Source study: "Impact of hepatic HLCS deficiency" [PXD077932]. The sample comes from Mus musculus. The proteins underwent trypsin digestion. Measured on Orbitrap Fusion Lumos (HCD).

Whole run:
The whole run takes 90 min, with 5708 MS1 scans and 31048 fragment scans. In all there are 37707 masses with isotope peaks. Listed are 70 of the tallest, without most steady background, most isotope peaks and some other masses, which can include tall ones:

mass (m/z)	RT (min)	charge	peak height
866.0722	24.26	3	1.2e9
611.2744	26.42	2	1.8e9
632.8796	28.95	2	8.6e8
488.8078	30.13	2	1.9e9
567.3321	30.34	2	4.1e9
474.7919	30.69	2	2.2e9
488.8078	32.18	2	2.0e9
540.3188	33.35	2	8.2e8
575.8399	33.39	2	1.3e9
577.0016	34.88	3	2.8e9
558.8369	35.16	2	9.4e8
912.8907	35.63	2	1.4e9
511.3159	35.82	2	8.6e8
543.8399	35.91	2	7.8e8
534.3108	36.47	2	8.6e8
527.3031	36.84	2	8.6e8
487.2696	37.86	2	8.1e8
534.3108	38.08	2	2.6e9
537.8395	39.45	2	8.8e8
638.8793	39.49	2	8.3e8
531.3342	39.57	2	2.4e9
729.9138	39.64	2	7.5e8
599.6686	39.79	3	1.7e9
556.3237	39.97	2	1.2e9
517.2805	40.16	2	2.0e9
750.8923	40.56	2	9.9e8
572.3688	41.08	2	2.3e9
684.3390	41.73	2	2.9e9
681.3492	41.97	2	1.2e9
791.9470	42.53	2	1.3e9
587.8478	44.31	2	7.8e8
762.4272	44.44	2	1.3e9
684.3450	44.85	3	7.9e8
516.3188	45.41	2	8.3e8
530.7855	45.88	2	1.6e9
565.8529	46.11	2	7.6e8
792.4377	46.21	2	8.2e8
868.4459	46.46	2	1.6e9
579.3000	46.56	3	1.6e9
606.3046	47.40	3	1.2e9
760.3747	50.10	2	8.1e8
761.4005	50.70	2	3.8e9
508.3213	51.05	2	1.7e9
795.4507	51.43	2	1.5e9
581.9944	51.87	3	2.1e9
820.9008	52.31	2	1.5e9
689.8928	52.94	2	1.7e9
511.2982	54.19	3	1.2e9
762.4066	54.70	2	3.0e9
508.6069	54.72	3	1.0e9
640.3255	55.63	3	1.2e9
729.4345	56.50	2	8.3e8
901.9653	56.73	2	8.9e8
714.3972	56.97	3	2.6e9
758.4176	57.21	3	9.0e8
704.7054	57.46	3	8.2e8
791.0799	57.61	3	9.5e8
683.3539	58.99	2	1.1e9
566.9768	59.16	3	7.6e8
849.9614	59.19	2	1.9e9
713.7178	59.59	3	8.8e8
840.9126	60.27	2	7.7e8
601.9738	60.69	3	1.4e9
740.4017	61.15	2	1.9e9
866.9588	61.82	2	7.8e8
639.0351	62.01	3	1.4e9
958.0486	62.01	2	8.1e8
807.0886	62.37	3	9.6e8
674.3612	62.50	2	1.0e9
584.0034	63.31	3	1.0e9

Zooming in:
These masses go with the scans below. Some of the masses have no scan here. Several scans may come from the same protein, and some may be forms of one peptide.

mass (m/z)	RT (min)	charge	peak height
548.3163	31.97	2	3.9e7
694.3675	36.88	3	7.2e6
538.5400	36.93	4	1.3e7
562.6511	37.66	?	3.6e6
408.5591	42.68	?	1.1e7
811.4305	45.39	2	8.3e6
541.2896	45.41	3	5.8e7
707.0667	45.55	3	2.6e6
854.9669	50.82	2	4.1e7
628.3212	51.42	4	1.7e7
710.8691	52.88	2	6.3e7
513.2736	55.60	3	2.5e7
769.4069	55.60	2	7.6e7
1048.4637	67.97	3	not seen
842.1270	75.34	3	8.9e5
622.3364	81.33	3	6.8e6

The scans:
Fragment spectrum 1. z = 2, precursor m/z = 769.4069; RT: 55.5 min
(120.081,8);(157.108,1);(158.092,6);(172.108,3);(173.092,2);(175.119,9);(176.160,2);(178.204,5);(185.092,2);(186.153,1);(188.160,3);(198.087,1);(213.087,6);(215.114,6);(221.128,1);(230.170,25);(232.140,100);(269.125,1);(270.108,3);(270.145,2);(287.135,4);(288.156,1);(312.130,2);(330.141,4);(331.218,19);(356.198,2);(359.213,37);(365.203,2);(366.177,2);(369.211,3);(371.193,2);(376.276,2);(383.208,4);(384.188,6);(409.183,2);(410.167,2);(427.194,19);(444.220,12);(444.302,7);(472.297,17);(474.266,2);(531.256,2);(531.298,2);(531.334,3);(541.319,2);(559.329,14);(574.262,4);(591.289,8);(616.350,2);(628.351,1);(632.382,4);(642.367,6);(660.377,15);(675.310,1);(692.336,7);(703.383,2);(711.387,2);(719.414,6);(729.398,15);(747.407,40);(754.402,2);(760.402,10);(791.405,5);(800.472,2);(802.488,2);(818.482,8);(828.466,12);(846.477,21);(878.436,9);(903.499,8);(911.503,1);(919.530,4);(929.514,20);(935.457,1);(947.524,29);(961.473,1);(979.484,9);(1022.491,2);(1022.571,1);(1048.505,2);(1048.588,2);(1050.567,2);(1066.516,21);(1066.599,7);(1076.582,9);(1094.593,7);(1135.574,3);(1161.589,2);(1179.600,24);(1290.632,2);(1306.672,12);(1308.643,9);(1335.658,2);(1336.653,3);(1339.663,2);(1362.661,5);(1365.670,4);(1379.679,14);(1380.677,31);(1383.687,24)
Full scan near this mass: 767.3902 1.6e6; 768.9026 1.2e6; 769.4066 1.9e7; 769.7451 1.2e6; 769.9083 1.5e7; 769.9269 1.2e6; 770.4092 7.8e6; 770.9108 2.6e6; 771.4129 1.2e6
Hits:
1) (tmt)-ELSTSVTFPDGR (99%)
From: Cytochrome P450 4A10 (Cyp4a10, O88833)
Marked peaks:
ion	m/z
immonium F	120.081
y1-H2O	157.108
y1-NH3	158.092
y1	175.119
int(PD-CO)	185.092
int(PD)	213.087
y2-NH3	215.114
whole tag	230.170
y2	232.140
int(PDG)	270.108
int(TSV-H2O)	270.145
int(TSV)	288.156
y3-NH3	330.141
a1	331.218
b1	359.213
y4-NH3	427.194
y4	444.220
a2	444.302
b2	472.297
a3	531.334
b3-H2O	541.319
b3	559.329
y5-NH3	574.262
y5	591.289
a4	632.382
b4-H2O	642.367
b4	660.377
y6-NH3	675.310
y6	692.336
a5	719.414
b5-H2O	729.398
b5	747.407
precursor-H2O 2+	760.402
y7	791.405
a6	818.482
b6-H2O	828.466
b6	846.477
y8	878.436
a7	919.530
b7-H2O	929.514
b7	947.524
y9-H2O	961.473
y9	979.484
y10-H2O	1048.505
y10	1066.516
a8	1066.599
b8-H2O	1076.582
b8	1094.593
y11-H2O	1161.589
y11	1179.600
b10	1306.672

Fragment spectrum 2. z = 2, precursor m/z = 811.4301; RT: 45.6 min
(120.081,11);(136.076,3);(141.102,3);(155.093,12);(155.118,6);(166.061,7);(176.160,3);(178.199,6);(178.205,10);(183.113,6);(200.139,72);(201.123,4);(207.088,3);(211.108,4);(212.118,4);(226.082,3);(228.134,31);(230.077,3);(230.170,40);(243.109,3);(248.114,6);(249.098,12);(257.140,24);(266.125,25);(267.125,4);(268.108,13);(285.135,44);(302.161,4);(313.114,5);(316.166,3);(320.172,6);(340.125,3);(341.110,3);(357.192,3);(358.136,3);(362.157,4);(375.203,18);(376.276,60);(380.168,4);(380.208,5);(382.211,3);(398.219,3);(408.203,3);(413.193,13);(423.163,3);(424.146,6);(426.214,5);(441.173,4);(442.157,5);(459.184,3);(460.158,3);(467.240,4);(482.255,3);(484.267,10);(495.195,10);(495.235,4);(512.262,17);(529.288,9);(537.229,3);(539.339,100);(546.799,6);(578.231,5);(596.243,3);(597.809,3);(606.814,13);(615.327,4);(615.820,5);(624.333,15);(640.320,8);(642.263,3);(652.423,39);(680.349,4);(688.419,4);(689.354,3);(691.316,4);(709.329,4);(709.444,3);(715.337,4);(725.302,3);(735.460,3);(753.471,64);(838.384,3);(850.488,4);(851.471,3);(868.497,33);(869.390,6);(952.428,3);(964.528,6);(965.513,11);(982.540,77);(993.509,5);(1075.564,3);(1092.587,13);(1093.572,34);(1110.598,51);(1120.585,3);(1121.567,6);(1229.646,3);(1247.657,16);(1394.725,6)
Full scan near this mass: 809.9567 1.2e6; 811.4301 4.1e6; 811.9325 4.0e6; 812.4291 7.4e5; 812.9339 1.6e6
Hits:
1) NIFHQNDTIYK(tmt) (99%)
From: Cytochrome P450 4A10 (Cyp4a10, O88833)
Marked peaks:
ion	m/z
immonium F	120.081
immonium Y	136.076
a2	200.139
b2-NH3	211.108
b2	228.134
int(ND)	230.077
whole tag	230.170
int(QN)	243.109
int(FH-CO)	257.140
int(HQ)	266.125
int(FH)	285.135
b3-H2O	357.192
int(QND)	358.136
b3	375.203
y1	376.276
int(HQN)	380.168
int(IFH)	398.219
int(FHQ)	413.193
int(QNDT)	459.184
a4	484.267
int(HQND)	495.195
b4-NH3	495.235
b4	512.262
y2	539.339
y7-H2O 2+	546.799
y8-H2O 2+	615.327
y8-NH3 2+	615.820
y8 2+	624.333
b5	640.320
y3	652.423
y9-NH3 2+	689.354
y4-H2O	735.460
y4	753.471
y5-H2O	850.488
y5-NH3	851.471
y5	868.497
b7	869.390
b8-H2O	952.428
y6-H2O	964.528
y6-NH3	965.513
y6	982.540
y7-H2O	1092.587
y7-NH3	1093.572
y7	1110.598
y8-H2O	1229.646
y8	1247.657
y9	1394.725

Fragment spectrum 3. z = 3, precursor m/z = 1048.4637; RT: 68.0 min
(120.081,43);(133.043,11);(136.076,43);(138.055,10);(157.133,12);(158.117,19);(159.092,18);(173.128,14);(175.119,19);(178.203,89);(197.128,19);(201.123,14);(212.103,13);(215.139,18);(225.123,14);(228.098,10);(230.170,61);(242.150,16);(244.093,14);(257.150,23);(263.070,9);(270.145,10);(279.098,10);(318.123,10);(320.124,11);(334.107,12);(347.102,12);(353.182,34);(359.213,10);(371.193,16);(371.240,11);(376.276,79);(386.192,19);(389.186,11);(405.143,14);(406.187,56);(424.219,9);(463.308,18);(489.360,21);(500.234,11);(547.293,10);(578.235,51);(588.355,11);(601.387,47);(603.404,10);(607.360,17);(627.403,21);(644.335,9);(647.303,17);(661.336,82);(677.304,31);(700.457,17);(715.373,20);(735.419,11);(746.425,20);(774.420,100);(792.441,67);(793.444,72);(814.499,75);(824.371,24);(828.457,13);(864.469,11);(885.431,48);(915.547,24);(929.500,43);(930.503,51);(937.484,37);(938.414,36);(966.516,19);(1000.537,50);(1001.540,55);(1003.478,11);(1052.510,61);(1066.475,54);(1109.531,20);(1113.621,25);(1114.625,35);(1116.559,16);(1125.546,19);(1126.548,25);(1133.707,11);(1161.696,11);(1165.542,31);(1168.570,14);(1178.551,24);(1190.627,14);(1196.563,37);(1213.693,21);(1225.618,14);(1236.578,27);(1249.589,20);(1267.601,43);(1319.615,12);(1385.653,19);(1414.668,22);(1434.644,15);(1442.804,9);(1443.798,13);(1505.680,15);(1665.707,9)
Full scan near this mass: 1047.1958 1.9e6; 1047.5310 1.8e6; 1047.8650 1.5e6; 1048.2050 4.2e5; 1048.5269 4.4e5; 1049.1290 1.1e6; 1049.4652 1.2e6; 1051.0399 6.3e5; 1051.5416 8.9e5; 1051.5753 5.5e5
Hits:
1) (tmt)-ETSNIYDGSAFC(cam)ADM(ox)AVQNFVGDAC(cam)R (99%)
From: Urocanate hydratase (Uroc1, Q8VC12)
Marked peaks:
ion	m/z
immonium F	120.081
immonium C(cam)	133.043
immonium Y	136.076
y1	175.119
whole tag	230.170
int(GDA)	244.093
y2-NH3	318.123
int(ADM(ox))	334.107
int(C(cam)AD)	347.102
b1	359.213
int(ADM(ox)A)	405.143
y3	406.187
b3	547.293
y5	578.235
b4	661.336
y6	677.304
a5	746.425
b5	774.420
y7	824.371
b6	937.484
y8	938.414
b7	1052.510
y9	1066.475
b8	1109.531
y10	1165.542
a9	1168.570
b9-H2O	1178.551
b9	1196.563
y11	1236.578
b10-H2O	1249.589
b10	1267.601
y12-CH4SO	1319.615
b11	1414.668
y13-CH4SO	1434.644
y14-CH4SO	1505.680
y15-CH4SO	1665.707

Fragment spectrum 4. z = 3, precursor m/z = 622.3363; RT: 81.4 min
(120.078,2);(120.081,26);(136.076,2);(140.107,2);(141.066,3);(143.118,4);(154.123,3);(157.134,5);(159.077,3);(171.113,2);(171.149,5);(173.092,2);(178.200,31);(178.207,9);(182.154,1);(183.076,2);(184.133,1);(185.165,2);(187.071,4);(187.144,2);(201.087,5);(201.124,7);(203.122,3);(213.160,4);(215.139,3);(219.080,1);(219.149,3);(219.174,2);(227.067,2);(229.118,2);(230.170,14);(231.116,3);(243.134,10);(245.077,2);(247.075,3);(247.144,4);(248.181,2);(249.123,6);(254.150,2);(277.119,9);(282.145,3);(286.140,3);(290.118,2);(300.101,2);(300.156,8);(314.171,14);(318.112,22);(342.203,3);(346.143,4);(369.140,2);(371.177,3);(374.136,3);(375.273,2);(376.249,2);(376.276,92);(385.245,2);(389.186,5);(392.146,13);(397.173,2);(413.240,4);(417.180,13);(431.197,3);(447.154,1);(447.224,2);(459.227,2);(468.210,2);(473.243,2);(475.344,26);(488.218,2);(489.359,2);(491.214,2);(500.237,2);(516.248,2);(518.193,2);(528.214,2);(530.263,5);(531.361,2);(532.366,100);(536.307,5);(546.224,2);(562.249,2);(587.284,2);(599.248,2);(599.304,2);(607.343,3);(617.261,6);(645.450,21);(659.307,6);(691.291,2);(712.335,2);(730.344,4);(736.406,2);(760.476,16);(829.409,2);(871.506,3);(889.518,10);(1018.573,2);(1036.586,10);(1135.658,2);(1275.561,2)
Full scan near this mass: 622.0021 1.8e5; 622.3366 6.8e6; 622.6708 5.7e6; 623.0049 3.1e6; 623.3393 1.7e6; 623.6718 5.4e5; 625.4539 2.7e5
Hits:
1) ADMVIEAVFEDLGVK(tmt) (99%)
From: Trifunctional enzyme subunit alpha, mitochondrial (Hadha, Q8BMS1)
Marked peaks:
ion	m/z
immonium F	120.081
int(AV-CO)	143.118
a2	159.077
int(AV)	171.113
int(EA-CO)	173.092
int(EA-H2O)	183.076
int(VI-CO)	185.165
b2	187.071
int(EA)	201.087
int(DL-CO)	201.124
int(MV-CO)	203.122
int(VI)	213.160
int(IE-CO)	215.139
int(DM-CO)	219.080
int(VF-CO)	219.149
int(ED-H2O)	227.067
int(DL)	229.118
whole tag	230.170
int(MV)	231.116
int(IE)	243.134
int(ED)	245.077
int(DM)	247.075
int(VF)	247.144
int(FE-CO)	249.123
int(FE)	277.119
int(EAV-H2O)	282.145
int(DLG)	286.140
a3	290.118
b3-H2O	300.101
int(EAV)	300.156
int(IEA)	314.171
b3	318.112
int(VIE)	342.203
int(DMV)	346.143
int(FED-H2O)	374.136
y1	376.276
a4	389.186
int(FED)	392.146
int(VIEA)	413.240
b4	417.180
int(EAVF)	447.224
int(DMVI)	459.227
int(MVIE)	473.243
y2	475.344
int(VFED)	491.214
b5	530.263
y3	532.366
y4	645.450
b6	659.307
b7-H2O	712.335
b7	730.344
y5	760.476
b8	829.409
y6-H2O	871.506
y6	889.518
y7-H2O	1018.573
y7	1036.586
y8	1135.658

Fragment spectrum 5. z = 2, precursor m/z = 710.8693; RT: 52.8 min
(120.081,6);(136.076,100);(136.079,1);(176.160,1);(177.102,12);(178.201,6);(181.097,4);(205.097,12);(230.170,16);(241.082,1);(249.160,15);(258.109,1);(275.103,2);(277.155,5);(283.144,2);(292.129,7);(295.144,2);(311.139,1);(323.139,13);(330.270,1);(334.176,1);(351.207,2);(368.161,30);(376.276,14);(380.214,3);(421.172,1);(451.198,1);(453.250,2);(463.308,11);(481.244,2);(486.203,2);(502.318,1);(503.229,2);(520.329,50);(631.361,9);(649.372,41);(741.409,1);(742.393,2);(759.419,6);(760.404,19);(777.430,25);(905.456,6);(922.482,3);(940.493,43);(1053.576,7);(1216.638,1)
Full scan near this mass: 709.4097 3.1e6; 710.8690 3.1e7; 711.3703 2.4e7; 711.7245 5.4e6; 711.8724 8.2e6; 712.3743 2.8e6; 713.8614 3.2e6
Hits:
1) GFYIYQEGSK(tmt) (99%)
From: Trifunctional enzyme subunit alpha, mitochondrial (Hadha, Q8BMS1)
Marked peaks:
ion	m/z
immonium F	120.081
immonium Y	136.076
a2	177.102
b2	205.097
whole tag	230.170
int(YI-CO)	249.160
int(QE)	258.109
int(YI)	277.155
int(FY-CO)	283.144
int(YQ)	292.129
int(FY)	311.139
b3	368.161
y1	376.276
y5-H2O 2+	380.214
int(YQE)	421.172
a4	453.250
y2	463.308
b4	481.244
y3-H2O	502.318
y3	520.329
y4-H2O	631.361
y4	649.372
y5-H2O	759.419
y5-NH3	760.404
y5	777.430
y6-H2O	922.482
y6	940.493
y7	1053.576
y8	1216.638

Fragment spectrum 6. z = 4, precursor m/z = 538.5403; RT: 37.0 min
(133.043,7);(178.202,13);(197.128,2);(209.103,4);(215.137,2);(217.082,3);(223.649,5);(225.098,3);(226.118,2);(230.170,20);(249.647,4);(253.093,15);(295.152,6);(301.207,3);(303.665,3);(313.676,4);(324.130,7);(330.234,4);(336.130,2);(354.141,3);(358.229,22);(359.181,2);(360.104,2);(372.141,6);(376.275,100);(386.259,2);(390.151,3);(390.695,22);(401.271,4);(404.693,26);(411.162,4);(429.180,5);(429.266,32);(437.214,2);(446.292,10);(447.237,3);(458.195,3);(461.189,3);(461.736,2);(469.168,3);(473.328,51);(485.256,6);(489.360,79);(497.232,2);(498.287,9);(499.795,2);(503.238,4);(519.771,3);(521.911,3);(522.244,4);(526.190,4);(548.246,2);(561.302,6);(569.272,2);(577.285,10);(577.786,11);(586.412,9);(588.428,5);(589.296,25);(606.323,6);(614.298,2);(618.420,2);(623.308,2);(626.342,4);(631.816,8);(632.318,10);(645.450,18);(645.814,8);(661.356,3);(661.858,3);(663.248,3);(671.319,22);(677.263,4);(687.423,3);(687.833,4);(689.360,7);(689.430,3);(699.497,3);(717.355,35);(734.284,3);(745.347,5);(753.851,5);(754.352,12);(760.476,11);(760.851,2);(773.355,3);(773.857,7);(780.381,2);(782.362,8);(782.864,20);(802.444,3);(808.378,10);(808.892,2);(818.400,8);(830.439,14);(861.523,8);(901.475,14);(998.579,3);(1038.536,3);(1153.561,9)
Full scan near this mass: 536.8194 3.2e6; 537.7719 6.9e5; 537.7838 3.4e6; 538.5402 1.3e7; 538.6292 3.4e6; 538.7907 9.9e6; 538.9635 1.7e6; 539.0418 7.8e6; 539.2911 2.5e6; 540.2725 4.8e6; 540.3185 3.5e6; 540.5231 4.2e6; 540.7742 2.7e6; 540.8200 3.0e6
Hits:
1) (tmt)-QAC(cam)QLAHDHTDGVIK(tmt) (99%)
From: Cytochrome P450 4A10 (Cyp4a10, O88833)
Marked peaks:
ion	m/z
immonium C(cam)	133.043
int(AH)	209.103
int(TD)	217.082
int(HD-CO)	225.098
whole tag	230.170
int(HD)	253.093
int(AHD)	324.130
a1	330.234
int(DHT-H2O)	336.130
int(DHT)	354.141
b1	358.229
y1	376.275
int(HDH)	390.151
a2	401.271
int(HTDG)	411.162
b2	429.266
int(LAHD)	437.214
int(AHDH)	461.189
int(DHTD)	469.168
y2	489.360
y7 2+	499.795
b7 2+	519.771
b12 3+	521.911
b12 3+ M+1	522.244
a3	561.302
b8 2+	577.285
b8 2+ M+1	577.786
y3	588.428
b3	589.296
y4	645.450
b9 2+	645.814
y10 2+	661.356
y10 2+ M+1	661.858
a4	689.360
b4	717.355
b11 2+	753.851
y5	760.476
b12-H2O 2+	773.355
b12 2+	782.362
a5	802.444
b5	830.439
y6	861.523
b6	901.475
y7	998.579
b7	1038.536
b8	1153.561

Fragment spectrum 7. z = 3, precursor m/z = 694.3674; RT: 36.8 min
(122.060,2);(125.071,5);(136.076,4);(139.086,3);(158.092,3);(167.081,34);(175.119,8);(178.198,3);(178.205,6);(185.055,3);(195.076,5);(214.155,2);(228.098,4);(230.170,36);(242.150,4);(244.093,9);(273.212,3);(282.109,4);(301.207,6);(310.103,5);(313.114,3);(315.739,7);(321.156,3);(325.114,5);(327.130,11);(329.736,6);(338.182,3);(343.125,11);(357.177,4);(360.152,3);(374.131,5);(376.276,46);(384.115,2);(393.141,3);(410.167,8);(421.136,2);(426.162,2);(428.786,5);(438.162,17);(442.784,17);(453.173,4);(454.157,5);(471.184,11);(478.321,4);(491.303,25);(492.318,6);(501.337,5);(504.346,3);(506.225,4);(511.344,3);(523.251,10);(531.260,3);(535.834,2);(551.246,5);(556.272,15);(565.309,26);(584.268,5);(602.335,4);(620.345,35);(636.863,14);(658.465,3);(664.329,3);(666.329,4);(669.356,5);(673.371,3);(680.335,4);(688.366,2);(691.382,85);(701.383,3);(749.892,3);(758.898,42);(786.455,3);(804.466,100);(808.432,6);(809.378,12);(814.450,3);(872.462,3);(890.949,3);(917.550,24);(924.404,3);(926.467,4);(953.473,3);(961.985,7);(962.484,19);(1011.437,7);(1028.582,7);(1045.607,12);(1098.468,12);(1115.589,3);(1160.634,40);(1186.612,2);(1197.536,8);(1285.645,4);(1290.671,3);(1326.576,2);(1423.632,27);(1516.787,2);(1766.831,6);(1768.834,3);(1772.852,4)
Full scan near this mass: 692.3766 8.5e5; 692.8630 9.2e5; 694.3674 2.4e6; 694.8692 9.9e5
Hits:
1) (tmt)-AK(tmt)PEVSSDEDVQYR (99%)
From: Trifunctional enzyme subunit alpha, mitochondrial (Hadha, Q8BMS1)
Marked peaks:
ion	m/z
immonium Y	136.076
y1-NH3	158.092
y1	175.119
whole tag	230.170
a1	273.212
b1	301.207
y2-NH3	321.156
b2 2+	329.736
y2	338.182
b4 2+	442.784
b5 2+	492.318
y8 2+	506.225
b6 2+	535.834
y4	565.309
b8 2+	636.863
b2	658.465
y5	680.335
precursor-H2O 3+	688.366
b9 2+	701.383
b10-H2O 2+	749.892
b10 2+	758.898
b11 2+	808.432
y6	809.378
b12 2+	872.462
y13 2+	890.949
y7	924.404
y8	1011.437
y9	1098.468
y10	1197.536
y11	1326.576
y12	1423.632
b10	1516.787

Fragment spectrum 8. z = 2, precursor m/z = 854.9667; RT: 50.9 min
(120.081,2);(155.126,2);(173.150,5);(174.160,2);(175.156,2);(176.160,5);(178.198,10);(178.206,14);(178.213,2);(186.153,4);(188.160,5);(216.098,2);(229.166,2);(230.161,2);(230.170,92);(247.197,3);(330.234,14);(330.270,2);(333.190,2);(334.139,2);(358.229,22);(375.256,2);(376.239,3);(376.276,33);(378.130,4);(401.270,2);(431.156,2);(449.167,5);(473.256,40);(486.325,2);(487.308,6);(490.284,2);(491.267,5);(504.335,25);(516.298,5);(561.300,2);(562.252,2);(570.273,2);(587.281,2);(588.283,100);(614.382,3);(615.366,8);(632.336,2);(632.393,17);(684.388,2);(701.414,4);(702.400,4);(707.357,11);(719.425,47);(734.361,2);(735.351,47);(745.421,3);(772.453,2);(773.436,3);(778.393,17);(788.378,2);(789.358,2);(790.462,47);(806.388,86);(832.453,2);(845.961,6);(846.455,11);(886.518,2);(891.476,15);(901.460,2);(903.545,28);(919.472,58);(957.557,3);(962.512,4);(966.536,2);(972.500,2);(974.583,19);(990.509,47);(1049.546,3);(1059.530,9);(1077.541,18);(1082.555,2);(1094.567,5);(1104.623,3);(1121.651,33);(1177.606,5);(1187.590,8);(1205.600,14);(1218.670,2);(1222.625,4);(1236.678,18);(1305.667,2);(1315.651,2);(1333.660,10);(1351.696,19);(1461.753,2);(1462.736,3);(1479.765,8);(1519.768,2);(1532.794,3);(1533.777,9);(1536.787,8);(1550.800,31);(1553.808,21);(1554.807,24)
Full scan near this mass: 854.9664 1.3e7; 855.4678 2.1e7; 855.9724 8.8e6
Hits:
1) (tmt)-QDDFALASQQK(tmt) (99%)
From: 3-ketoacyl-CoA thiolase A, peroxisomal (Acaa1a, Q921H8)
Marked peaks:
ion	m/z
immonium F	120.081
int(SQ)	216.098
whole tag	230.170
a1	330.234
int(DFA)	334.139
b1	358.229
y1	376.276
int(DDF)	378.130
int(DDFA)	449.167
b2	473.256
y2-H2O	486.325
y2-NH3	487.308
y2	504.335
b3-H2O	570.273
b3	588.283
y3-H2O	614.382
y3-NH3	615.366
y3	632.393
y4-H2O	701.414
y4-NH3	702.400
a4	707.357
y4	719.425
b4	735.351
y5-H2O	772.453
y5-NH3	773.436
a5	778.393
b5-H2O	788.378
b5-NH3	789.358
y5	790.462
b5	806.388
precursor-H2O 2+	845.961
precursor-NH3 2+	846.455
y6-NH3	886.518
a6	891.476
b6-H2O	901.460
y6	903.545
b6	919.472
y7-NH3	957.557
a7	962.512
b7-H2O	972.500
y7	974.583
b7	990.509
a8	1049.546
b8-H2O	1059.530
b8	1077.541
y8-NH3	1104.623
y8	1121.651
a9	1177.606
b9-H2O	1187.590
b9	1205.600
y9-H2O	1218.670
y9	1236.678
a10	1305.667
b10-H2O	1315.651
b10	1333.660
y10	1351.696

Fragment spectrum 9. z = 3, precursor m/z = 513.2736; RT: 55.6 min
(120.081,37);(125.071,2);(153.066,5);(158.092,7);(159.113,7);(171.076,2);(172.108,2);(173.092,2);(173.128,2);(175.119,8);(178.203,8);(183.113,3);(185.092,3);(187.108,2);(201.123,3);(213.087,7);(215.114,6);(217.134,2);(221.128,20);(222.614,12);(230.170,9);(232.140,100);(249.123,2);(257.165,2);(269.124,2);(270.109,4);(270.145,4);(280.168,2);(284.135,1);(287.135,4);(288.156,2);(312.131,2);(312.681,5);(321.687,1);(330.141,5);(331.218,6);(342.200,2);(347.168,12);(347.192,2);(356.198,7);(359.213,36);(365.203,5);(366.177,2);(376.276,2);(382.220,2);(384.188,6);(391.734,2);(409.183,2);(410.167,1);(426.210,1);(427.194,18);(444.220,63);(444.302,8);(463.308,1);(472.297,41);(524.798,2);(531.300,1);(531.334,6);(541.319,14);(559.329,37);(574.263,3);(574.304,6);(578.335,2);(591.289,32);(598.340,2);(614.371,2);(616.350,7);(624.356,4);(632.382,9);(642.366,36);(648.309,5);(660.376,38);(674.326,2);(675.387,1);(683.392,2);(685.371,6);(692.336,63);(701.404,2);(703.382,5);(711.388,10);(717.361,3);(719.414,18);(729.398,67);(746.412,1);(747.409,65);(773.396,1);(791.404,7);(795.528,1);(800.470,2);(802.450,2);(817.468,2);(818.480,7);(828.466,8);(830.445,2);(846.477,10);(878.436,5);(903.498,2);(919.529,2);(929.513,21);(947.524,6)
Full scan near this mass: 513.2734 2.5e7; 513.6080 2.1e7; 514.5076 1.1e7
Same neutral mass as scan 1, at another charge and at about the same time. The peaks in common include scan 1's b7, y1, y2, y4, y5, y6, y7 and y8.
Hits:
1) (tmt)-ELSTSVTFPDGR (99%)
From: Cytochrome P450 4A10 (Cyp4a10, O88833)
Marked peaks:
ion	m/z
immonium F	120.081
y1-NH3	158.092
int(SV-CO)	159.113
int(LS-CO)	173.128
y1	175.119
int(LS-H2O)	183.113
int(PD-CO)	185.092
int(SV)	187.108
int(LS)	201.123
int(PD)	213.087
y2-NH3	215.114
int(TF-CO)	221.128
y4 2+	222.614
whole tag	230.170
y2	232.140
int(TF)	249.123
int(PDG)	270.109
int(TSV-H2O)	270.145
int(TSV)	288.156
y3-NH3	330.141
a1	331.218
y3	347.168
b1	359.213
y4-H2O	426.210
y4-NH3	427.194
y4	444.220
a2	444.302
b2	472.297
a3	531.334
b3-H2O	541.319
b3	559.329
y5-NH3	574.263
y5	591.289
a4	632.382
b4-H2O	642.366
b4	660.376
y6-H2O	674.326
y6	692.336
a5	719.414
b5-H2O	729.398
b5	747.409
y7-H2O	773.396
y7	791.404
a6	818.480
b6-H2O	828.466
b6	846.477
y8	878.436
a7	919.529
b7-H2O	929.513
b7	947.524

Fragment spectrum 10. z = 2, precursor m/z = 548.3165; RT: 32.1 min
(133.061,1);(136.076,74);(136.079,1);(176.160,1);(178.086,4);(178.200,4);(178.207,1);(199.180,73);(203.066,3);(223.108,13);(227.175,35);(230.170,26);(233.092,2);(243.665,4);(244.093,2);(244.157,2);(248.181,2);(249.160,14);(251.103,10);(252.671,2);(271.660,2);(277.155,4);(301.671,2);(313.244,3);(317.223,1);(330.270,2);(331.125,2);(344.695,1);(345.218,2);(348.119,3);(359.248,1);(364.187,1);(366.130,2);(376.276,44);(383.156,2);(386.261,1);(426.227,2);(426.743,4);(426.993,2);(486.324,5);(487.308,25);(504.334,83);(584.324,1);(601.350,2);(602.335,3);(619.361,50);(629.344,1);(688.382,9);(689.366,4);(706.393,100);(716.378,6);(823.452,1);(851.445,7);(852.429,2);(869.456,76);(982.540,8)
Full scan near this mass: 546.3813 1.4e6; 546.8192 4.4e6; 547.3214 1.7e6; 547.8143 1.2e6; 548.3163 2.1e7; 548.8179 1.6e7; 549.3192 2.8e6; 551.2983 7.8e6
Hits:
1) ILYSDQK(tmt) (98%)
From: Urocanate hydratase (Uroc1, Q8VC12) (or a close relative)
Marked peaks:
ion	m/z
immonium Y	136.076
a2	199.180
int(SD)	203.066
int(YS-CO)	223.108
b2	227.175
whole tag	230.170
int(YS-H2O)	233.092
int(DQ)	244.093
int(LY-CO)	249.160
int(YS)	251.103
int(LY)	277.155
int(SDQ)	331.125
y4-H2O 2+	344.695
int(YSD-H2O)	348.119
y1-NH3	359.248
int(LYS)	364.187
int(YSD)	366.130
y1	376.276
y5-H2O 2+	426.227
y2-H2O	486.324
y2-NH3	487.308
y2	504.334
y3-H2O	601.350
y3-NH3	602.335
y3	619.361
y4-H2O	688.382
y4-NH3	689.366
y4	706.393
y5-H2O	851.445
y5-NH3	852.429
y5	869.456
y6	982.540

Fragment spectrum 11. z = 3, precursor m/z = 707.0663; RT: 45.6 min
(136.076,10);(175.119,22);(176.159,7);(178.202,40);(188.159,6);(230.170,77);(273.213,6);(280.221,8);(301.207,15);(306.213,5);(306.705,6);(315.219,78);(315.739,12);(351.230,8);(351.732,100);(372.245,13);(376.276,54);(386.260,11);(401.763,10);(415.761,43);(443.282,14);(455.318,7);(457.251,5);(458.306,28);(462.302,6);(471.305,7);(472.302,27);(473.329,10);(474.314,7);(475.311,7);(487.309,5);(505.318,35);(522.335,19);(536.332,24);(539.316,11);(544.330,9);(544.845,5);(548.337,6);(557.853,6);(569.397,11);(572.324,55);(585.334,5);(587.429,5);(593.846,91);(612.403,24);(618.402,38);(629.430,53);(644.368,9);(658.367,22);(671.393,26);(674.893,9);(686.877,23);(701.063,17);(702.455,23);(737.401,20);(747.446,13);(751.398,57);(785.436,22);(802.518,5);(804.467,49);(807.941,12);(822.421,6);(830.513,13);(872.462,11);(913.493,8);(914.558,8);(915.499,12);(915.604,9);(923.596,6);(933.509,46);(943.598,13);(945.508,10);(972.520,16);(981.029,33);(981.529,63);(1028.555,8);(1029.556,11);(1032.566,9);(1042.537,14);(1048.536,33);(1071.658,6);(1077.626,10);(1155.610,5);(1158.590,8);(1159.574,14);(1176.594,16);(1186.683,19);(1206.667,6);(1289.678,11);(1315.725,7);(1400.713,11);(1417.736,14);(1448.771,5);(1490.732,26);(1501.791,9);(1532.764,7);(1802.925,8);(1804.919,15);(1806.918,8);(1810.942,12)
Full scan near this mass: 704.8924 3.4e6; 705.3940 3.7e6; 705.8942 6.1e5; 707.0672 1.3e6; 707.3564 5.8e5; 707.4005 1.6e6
Hits:
1) (tmt)-K(tmt)DQLQDEGELEK(tmt) (99%)
From: Cytochrome P450 4A10 (Cyp4a10, O88833)
Marked peaks:
ion	m/z
whole tag	230.170
b2 2+	351.732
y1	376.276
b3 2+	415.761
b4 2+	472.302
y2-H2O	487.309
y2	505.318
b5 2+	536.332
b6-NH3 2+	585.334
b1	587.429
b6 2+	593.846
y3	618.402
b7 2+	658.367
b8 2+	686.877
precursor-H2O 3+	701.063
b2	702.455
y4	747.446
b9 2+	751.398
a3	802.518
y5	804.467
b10 2+	807.941
b3	830.513
b11 2+	872.462
y6-H2O	915.499
a4	915.604
y6	933.509
b4	943.598
y7	1048.536
b5	1071.658
y8-H2O	1158.590
y8-NH3	1159.574
y8	1176.594
b6	1186.683
y9	1289.678
b7	1315.725
y10-NH3	1400.713
y10	1417.736
b9	1501.791
y11	1532.764

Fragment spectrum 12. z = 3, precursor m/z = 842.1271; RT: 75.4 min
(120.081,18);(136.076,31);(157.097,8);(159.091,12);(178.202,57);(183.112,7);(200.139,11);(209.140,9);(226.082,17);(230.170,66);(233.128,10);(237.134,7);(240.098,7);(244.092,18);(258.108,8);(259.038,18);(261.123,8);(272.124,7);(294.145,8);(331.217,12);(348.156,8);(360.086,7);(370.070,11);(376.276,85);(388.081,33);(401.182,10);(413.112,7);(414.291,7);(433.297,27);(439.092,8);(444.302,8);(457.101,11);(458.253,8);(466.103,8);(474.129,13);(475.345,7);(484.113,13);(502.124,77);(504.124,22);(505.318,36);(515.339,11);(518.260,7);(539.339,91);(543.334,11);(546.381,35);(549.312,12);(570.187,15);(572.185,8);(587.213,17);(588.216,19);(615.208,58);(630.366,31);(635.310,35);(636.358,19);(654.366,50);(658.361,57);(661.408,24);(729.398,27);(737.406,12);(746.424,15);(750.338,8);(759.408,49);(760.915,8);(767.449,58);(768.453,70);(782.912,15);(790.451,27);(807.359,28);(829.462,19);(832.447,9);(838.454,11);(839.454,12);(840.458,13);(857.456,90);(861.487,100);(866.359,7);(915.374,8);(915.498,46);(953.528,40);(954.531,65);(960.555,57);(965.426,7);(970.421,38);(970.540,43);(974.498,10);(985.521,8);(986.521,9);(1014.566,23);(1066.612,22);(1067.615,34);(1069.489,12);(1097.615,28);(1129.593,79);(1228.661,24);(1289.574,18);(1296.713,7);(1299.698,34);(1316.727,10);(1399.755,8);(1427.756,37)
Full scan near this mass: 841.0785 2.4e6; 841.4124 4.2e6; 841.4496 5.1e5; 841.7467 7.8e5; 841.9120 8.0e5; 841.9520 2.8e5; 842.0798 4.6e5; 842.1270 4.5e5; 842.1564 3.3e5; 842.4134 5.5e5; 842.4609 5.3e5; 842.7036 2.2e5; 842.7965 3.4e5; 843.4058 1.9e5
Hits:
1) (tmt)-TLADEVGVDVAQHVAEDLGK(tmt) (99%)
From: Trifunctional enzyme subunit alpha, mitochondrial (Hadha, Q8BMS1)
Marked peaks:
ion	m/z
whole tag	230.170
int(GVD)	272.124
b1	331.217
y1	376.276
y2	433.297
b2	444.302
b3	515.339
y3	546.381
y8 2+	549.312
b4	630.366
y4	661.408
b5	759.408
b13 2+	782.912
y5	790.451
b14 2+	832.447
b6-H2O	840.458
y6	861.487
b7	915.498
y7	960.555
b8	1014.566
y8	1097.615
b9	1129.593
b10	1228.661
y10	1296.713
b11	1299.698
a12	1399.755
b12	1427.756

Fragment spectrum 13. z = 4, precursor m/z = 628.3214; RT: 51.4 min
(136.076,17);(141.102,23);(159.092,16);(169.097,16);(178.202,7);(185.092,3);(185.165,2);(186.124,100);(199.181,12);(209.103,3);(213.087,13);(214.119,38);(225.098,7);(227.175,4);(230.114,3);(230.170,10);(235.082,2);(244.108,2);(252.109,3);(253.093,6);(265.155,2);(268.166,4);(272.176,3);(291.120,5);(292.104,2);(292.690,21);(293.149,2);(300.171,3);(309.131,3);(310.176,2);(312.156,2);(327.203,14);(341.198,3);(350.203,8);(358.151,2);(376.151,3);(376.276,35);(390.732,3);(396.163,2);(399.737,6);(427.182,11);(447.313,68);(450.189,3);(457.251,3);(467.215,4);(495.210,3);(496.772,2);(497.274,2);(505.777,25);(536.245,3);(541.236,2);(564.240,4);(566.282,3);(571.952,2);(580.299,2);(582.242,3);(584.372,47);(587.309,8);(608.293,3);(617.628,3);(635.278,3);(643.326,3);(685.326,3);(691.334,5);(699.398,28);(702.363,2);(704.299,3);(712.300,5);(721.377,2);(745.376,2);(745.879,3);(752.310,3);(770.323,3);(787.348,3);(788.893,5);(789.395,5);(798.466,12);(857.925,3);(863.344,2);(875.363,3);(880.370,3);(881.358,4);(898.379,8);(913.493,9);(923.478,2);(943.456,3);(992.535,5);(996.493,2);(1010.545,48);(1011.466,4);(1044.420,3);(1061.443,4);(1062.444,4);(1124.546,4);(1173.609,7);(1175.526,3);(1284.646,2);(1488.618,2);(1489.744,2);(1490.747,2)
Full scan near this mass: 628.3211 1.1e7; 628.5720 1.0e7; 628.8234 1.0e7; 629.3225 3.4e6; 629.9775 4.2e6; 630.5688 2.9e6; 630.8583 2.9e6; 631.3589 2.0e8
Hits: no reliable match

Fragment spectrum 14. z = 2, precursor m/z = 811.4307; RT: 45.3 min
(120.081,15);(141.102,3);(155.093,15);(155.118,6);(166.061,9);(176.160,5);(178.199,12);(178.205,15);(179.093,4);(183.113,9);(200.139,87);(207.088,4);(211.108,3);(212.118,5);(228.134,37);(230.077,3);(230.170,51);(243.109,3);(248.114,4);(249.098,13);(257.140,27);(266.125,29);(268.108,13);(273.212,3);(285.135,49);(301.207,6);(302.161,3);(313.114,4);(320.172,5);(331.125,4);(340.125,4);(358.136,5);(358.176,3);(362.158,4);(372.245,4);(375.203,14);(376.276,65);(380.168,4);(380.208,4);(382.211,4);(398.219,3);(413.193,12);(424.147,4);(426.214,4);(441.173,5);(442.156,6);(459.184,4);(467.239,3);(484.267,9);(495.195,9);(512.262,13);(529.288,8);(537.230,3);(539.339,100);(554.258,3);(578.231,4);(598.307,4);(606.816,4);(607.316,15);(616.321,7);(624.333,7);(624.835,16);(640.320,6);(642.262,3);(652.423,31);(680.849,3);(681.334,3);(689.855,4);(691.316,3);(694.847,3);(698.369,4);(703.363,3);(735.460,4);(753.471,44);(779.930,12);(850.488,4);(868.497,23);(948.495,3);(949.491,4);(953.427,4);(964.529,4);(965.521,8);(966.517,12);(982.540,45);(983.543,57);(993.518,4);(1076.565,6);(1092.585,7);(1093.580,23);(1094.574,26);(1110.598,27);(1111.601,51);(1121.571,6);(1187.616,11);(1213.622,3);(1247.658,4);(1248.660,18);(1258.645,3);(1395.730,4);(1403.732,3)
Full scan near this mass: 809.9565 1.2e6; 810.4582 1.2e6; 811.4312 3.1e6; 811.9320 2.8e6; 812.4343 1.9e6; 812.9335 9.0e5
The same precursor as scan 2 and at about the same time. Recurring here: scan 2's y2, y3, y4, y5, y6, y7, y8 and y8 2+.
Hits:
1) NIFHQNDTIYK(tmt) (99%)
From: Cytochrome P450 4A10 (Cyp4a10, O88833)
Marked peaks:
ion	m/z
immonium F	120.081
a2	200.139
b2-NH3	211.108
b2	228.134
int(ND)	230.077
whole tag	230.170
int(QN)	243.109
int(FH-CO)	257.140
int(HQ)	266.125
int(FH)	285.135
int(NDT-H2O)	313.114
int(NDT)	331.125
int(QND)	358.136
b3-NH3	358.176
b3	375.203
y1	376.276
int(HQN)	380.168
int(IFH)	398.219
int(FHQ)	413.193
int(QNDT)	459.184
a4	484.267
int(HQND)	495.195
b4	512.262
y2	539.339
y8 2+	624.333
b5	640.320
y3	652.423
y4-H2O	735.460
y4	753.471
y5-H2O	850.488
y5	868.497
y6-H2O	964.529
y6-NH3	965.521
y6	982.540
y7-H2O	1092.585
y7-NH3	1093.580
y7-NH3 M+1	1094.574
y7	1110.598
y8	1247.658

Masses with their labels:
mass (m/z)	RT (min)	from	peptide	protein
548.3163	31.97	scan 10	ILYSDQK(tmt)	Uroc1 (or a close relative)
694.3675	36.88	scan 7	(tmt)-AK(tmt)PEVSSDEDVQYR	Hadha
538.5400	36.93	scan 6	(tmt)-QAC(cam)QLAHDHTDGVIK(tmt)	Cyp4a10
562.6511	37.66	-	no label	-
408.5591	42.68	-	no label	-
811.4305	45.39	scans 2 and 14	NIFHQNDTIYK(tmt)	Cyp4a10
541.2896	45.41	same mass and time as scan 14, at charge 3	NIFHQNDTIYK(tmt)	Cyp4a10
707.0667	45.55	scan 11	(tmt)-K(tmt)DQLQDEGELEK(tmt)	Cyp4a10
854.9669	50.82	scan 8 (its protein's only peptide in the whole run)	(tmt)-QDDFALASQQK(tmt)	Acaa1a (rests on one peptide)
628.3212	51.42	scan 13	no label	-
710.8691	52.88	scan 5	GFYIYQEGSK(tmt)	Hadha
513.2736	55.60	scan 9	(tmt)-ELSTSVTFPDGR	Cyp4a10
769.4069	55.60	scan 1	(tmt)-ELSTSVTFPDGR	Cyp4a10
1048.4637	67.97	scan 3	(tmt)-ETSNIYDGSAFC(cam)ADM(ox)AVQNFVGDAC(cam)R	Uroc1
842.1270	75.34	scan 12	(tmt)-TLADEVGVDVAQHVAEDLGK(tmt)	Hadha
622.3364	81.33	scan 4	ADMVIEAVFEDLGVK(tmt)	Hadha

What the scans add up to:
- Scans 1, 2, 6, 9, 11 and 14: 4 peptides of Cytochrome P450 4A10 (Cyp4a10, O88833). These scans cover residues 233-243, 253-267, 270-281 and 391-402 of its 509 residues.
- Scans 3 and 10: 2 peptides of Urocanate hydratase (Uroc1, Q8VC12). These scans cover residues 511-517 and 557-582 of its 676 residues. 1 of the peptides could also come from a close relative.
- Scans 4, 5, 7 and 12: 4 peptides of Trifunctional enzyme subunit alpha, mitochondrial (Hadha, Q8BMS1). These scans cover residues 441-455, 586-605, 635-644 and 663-676 of its 763 residues.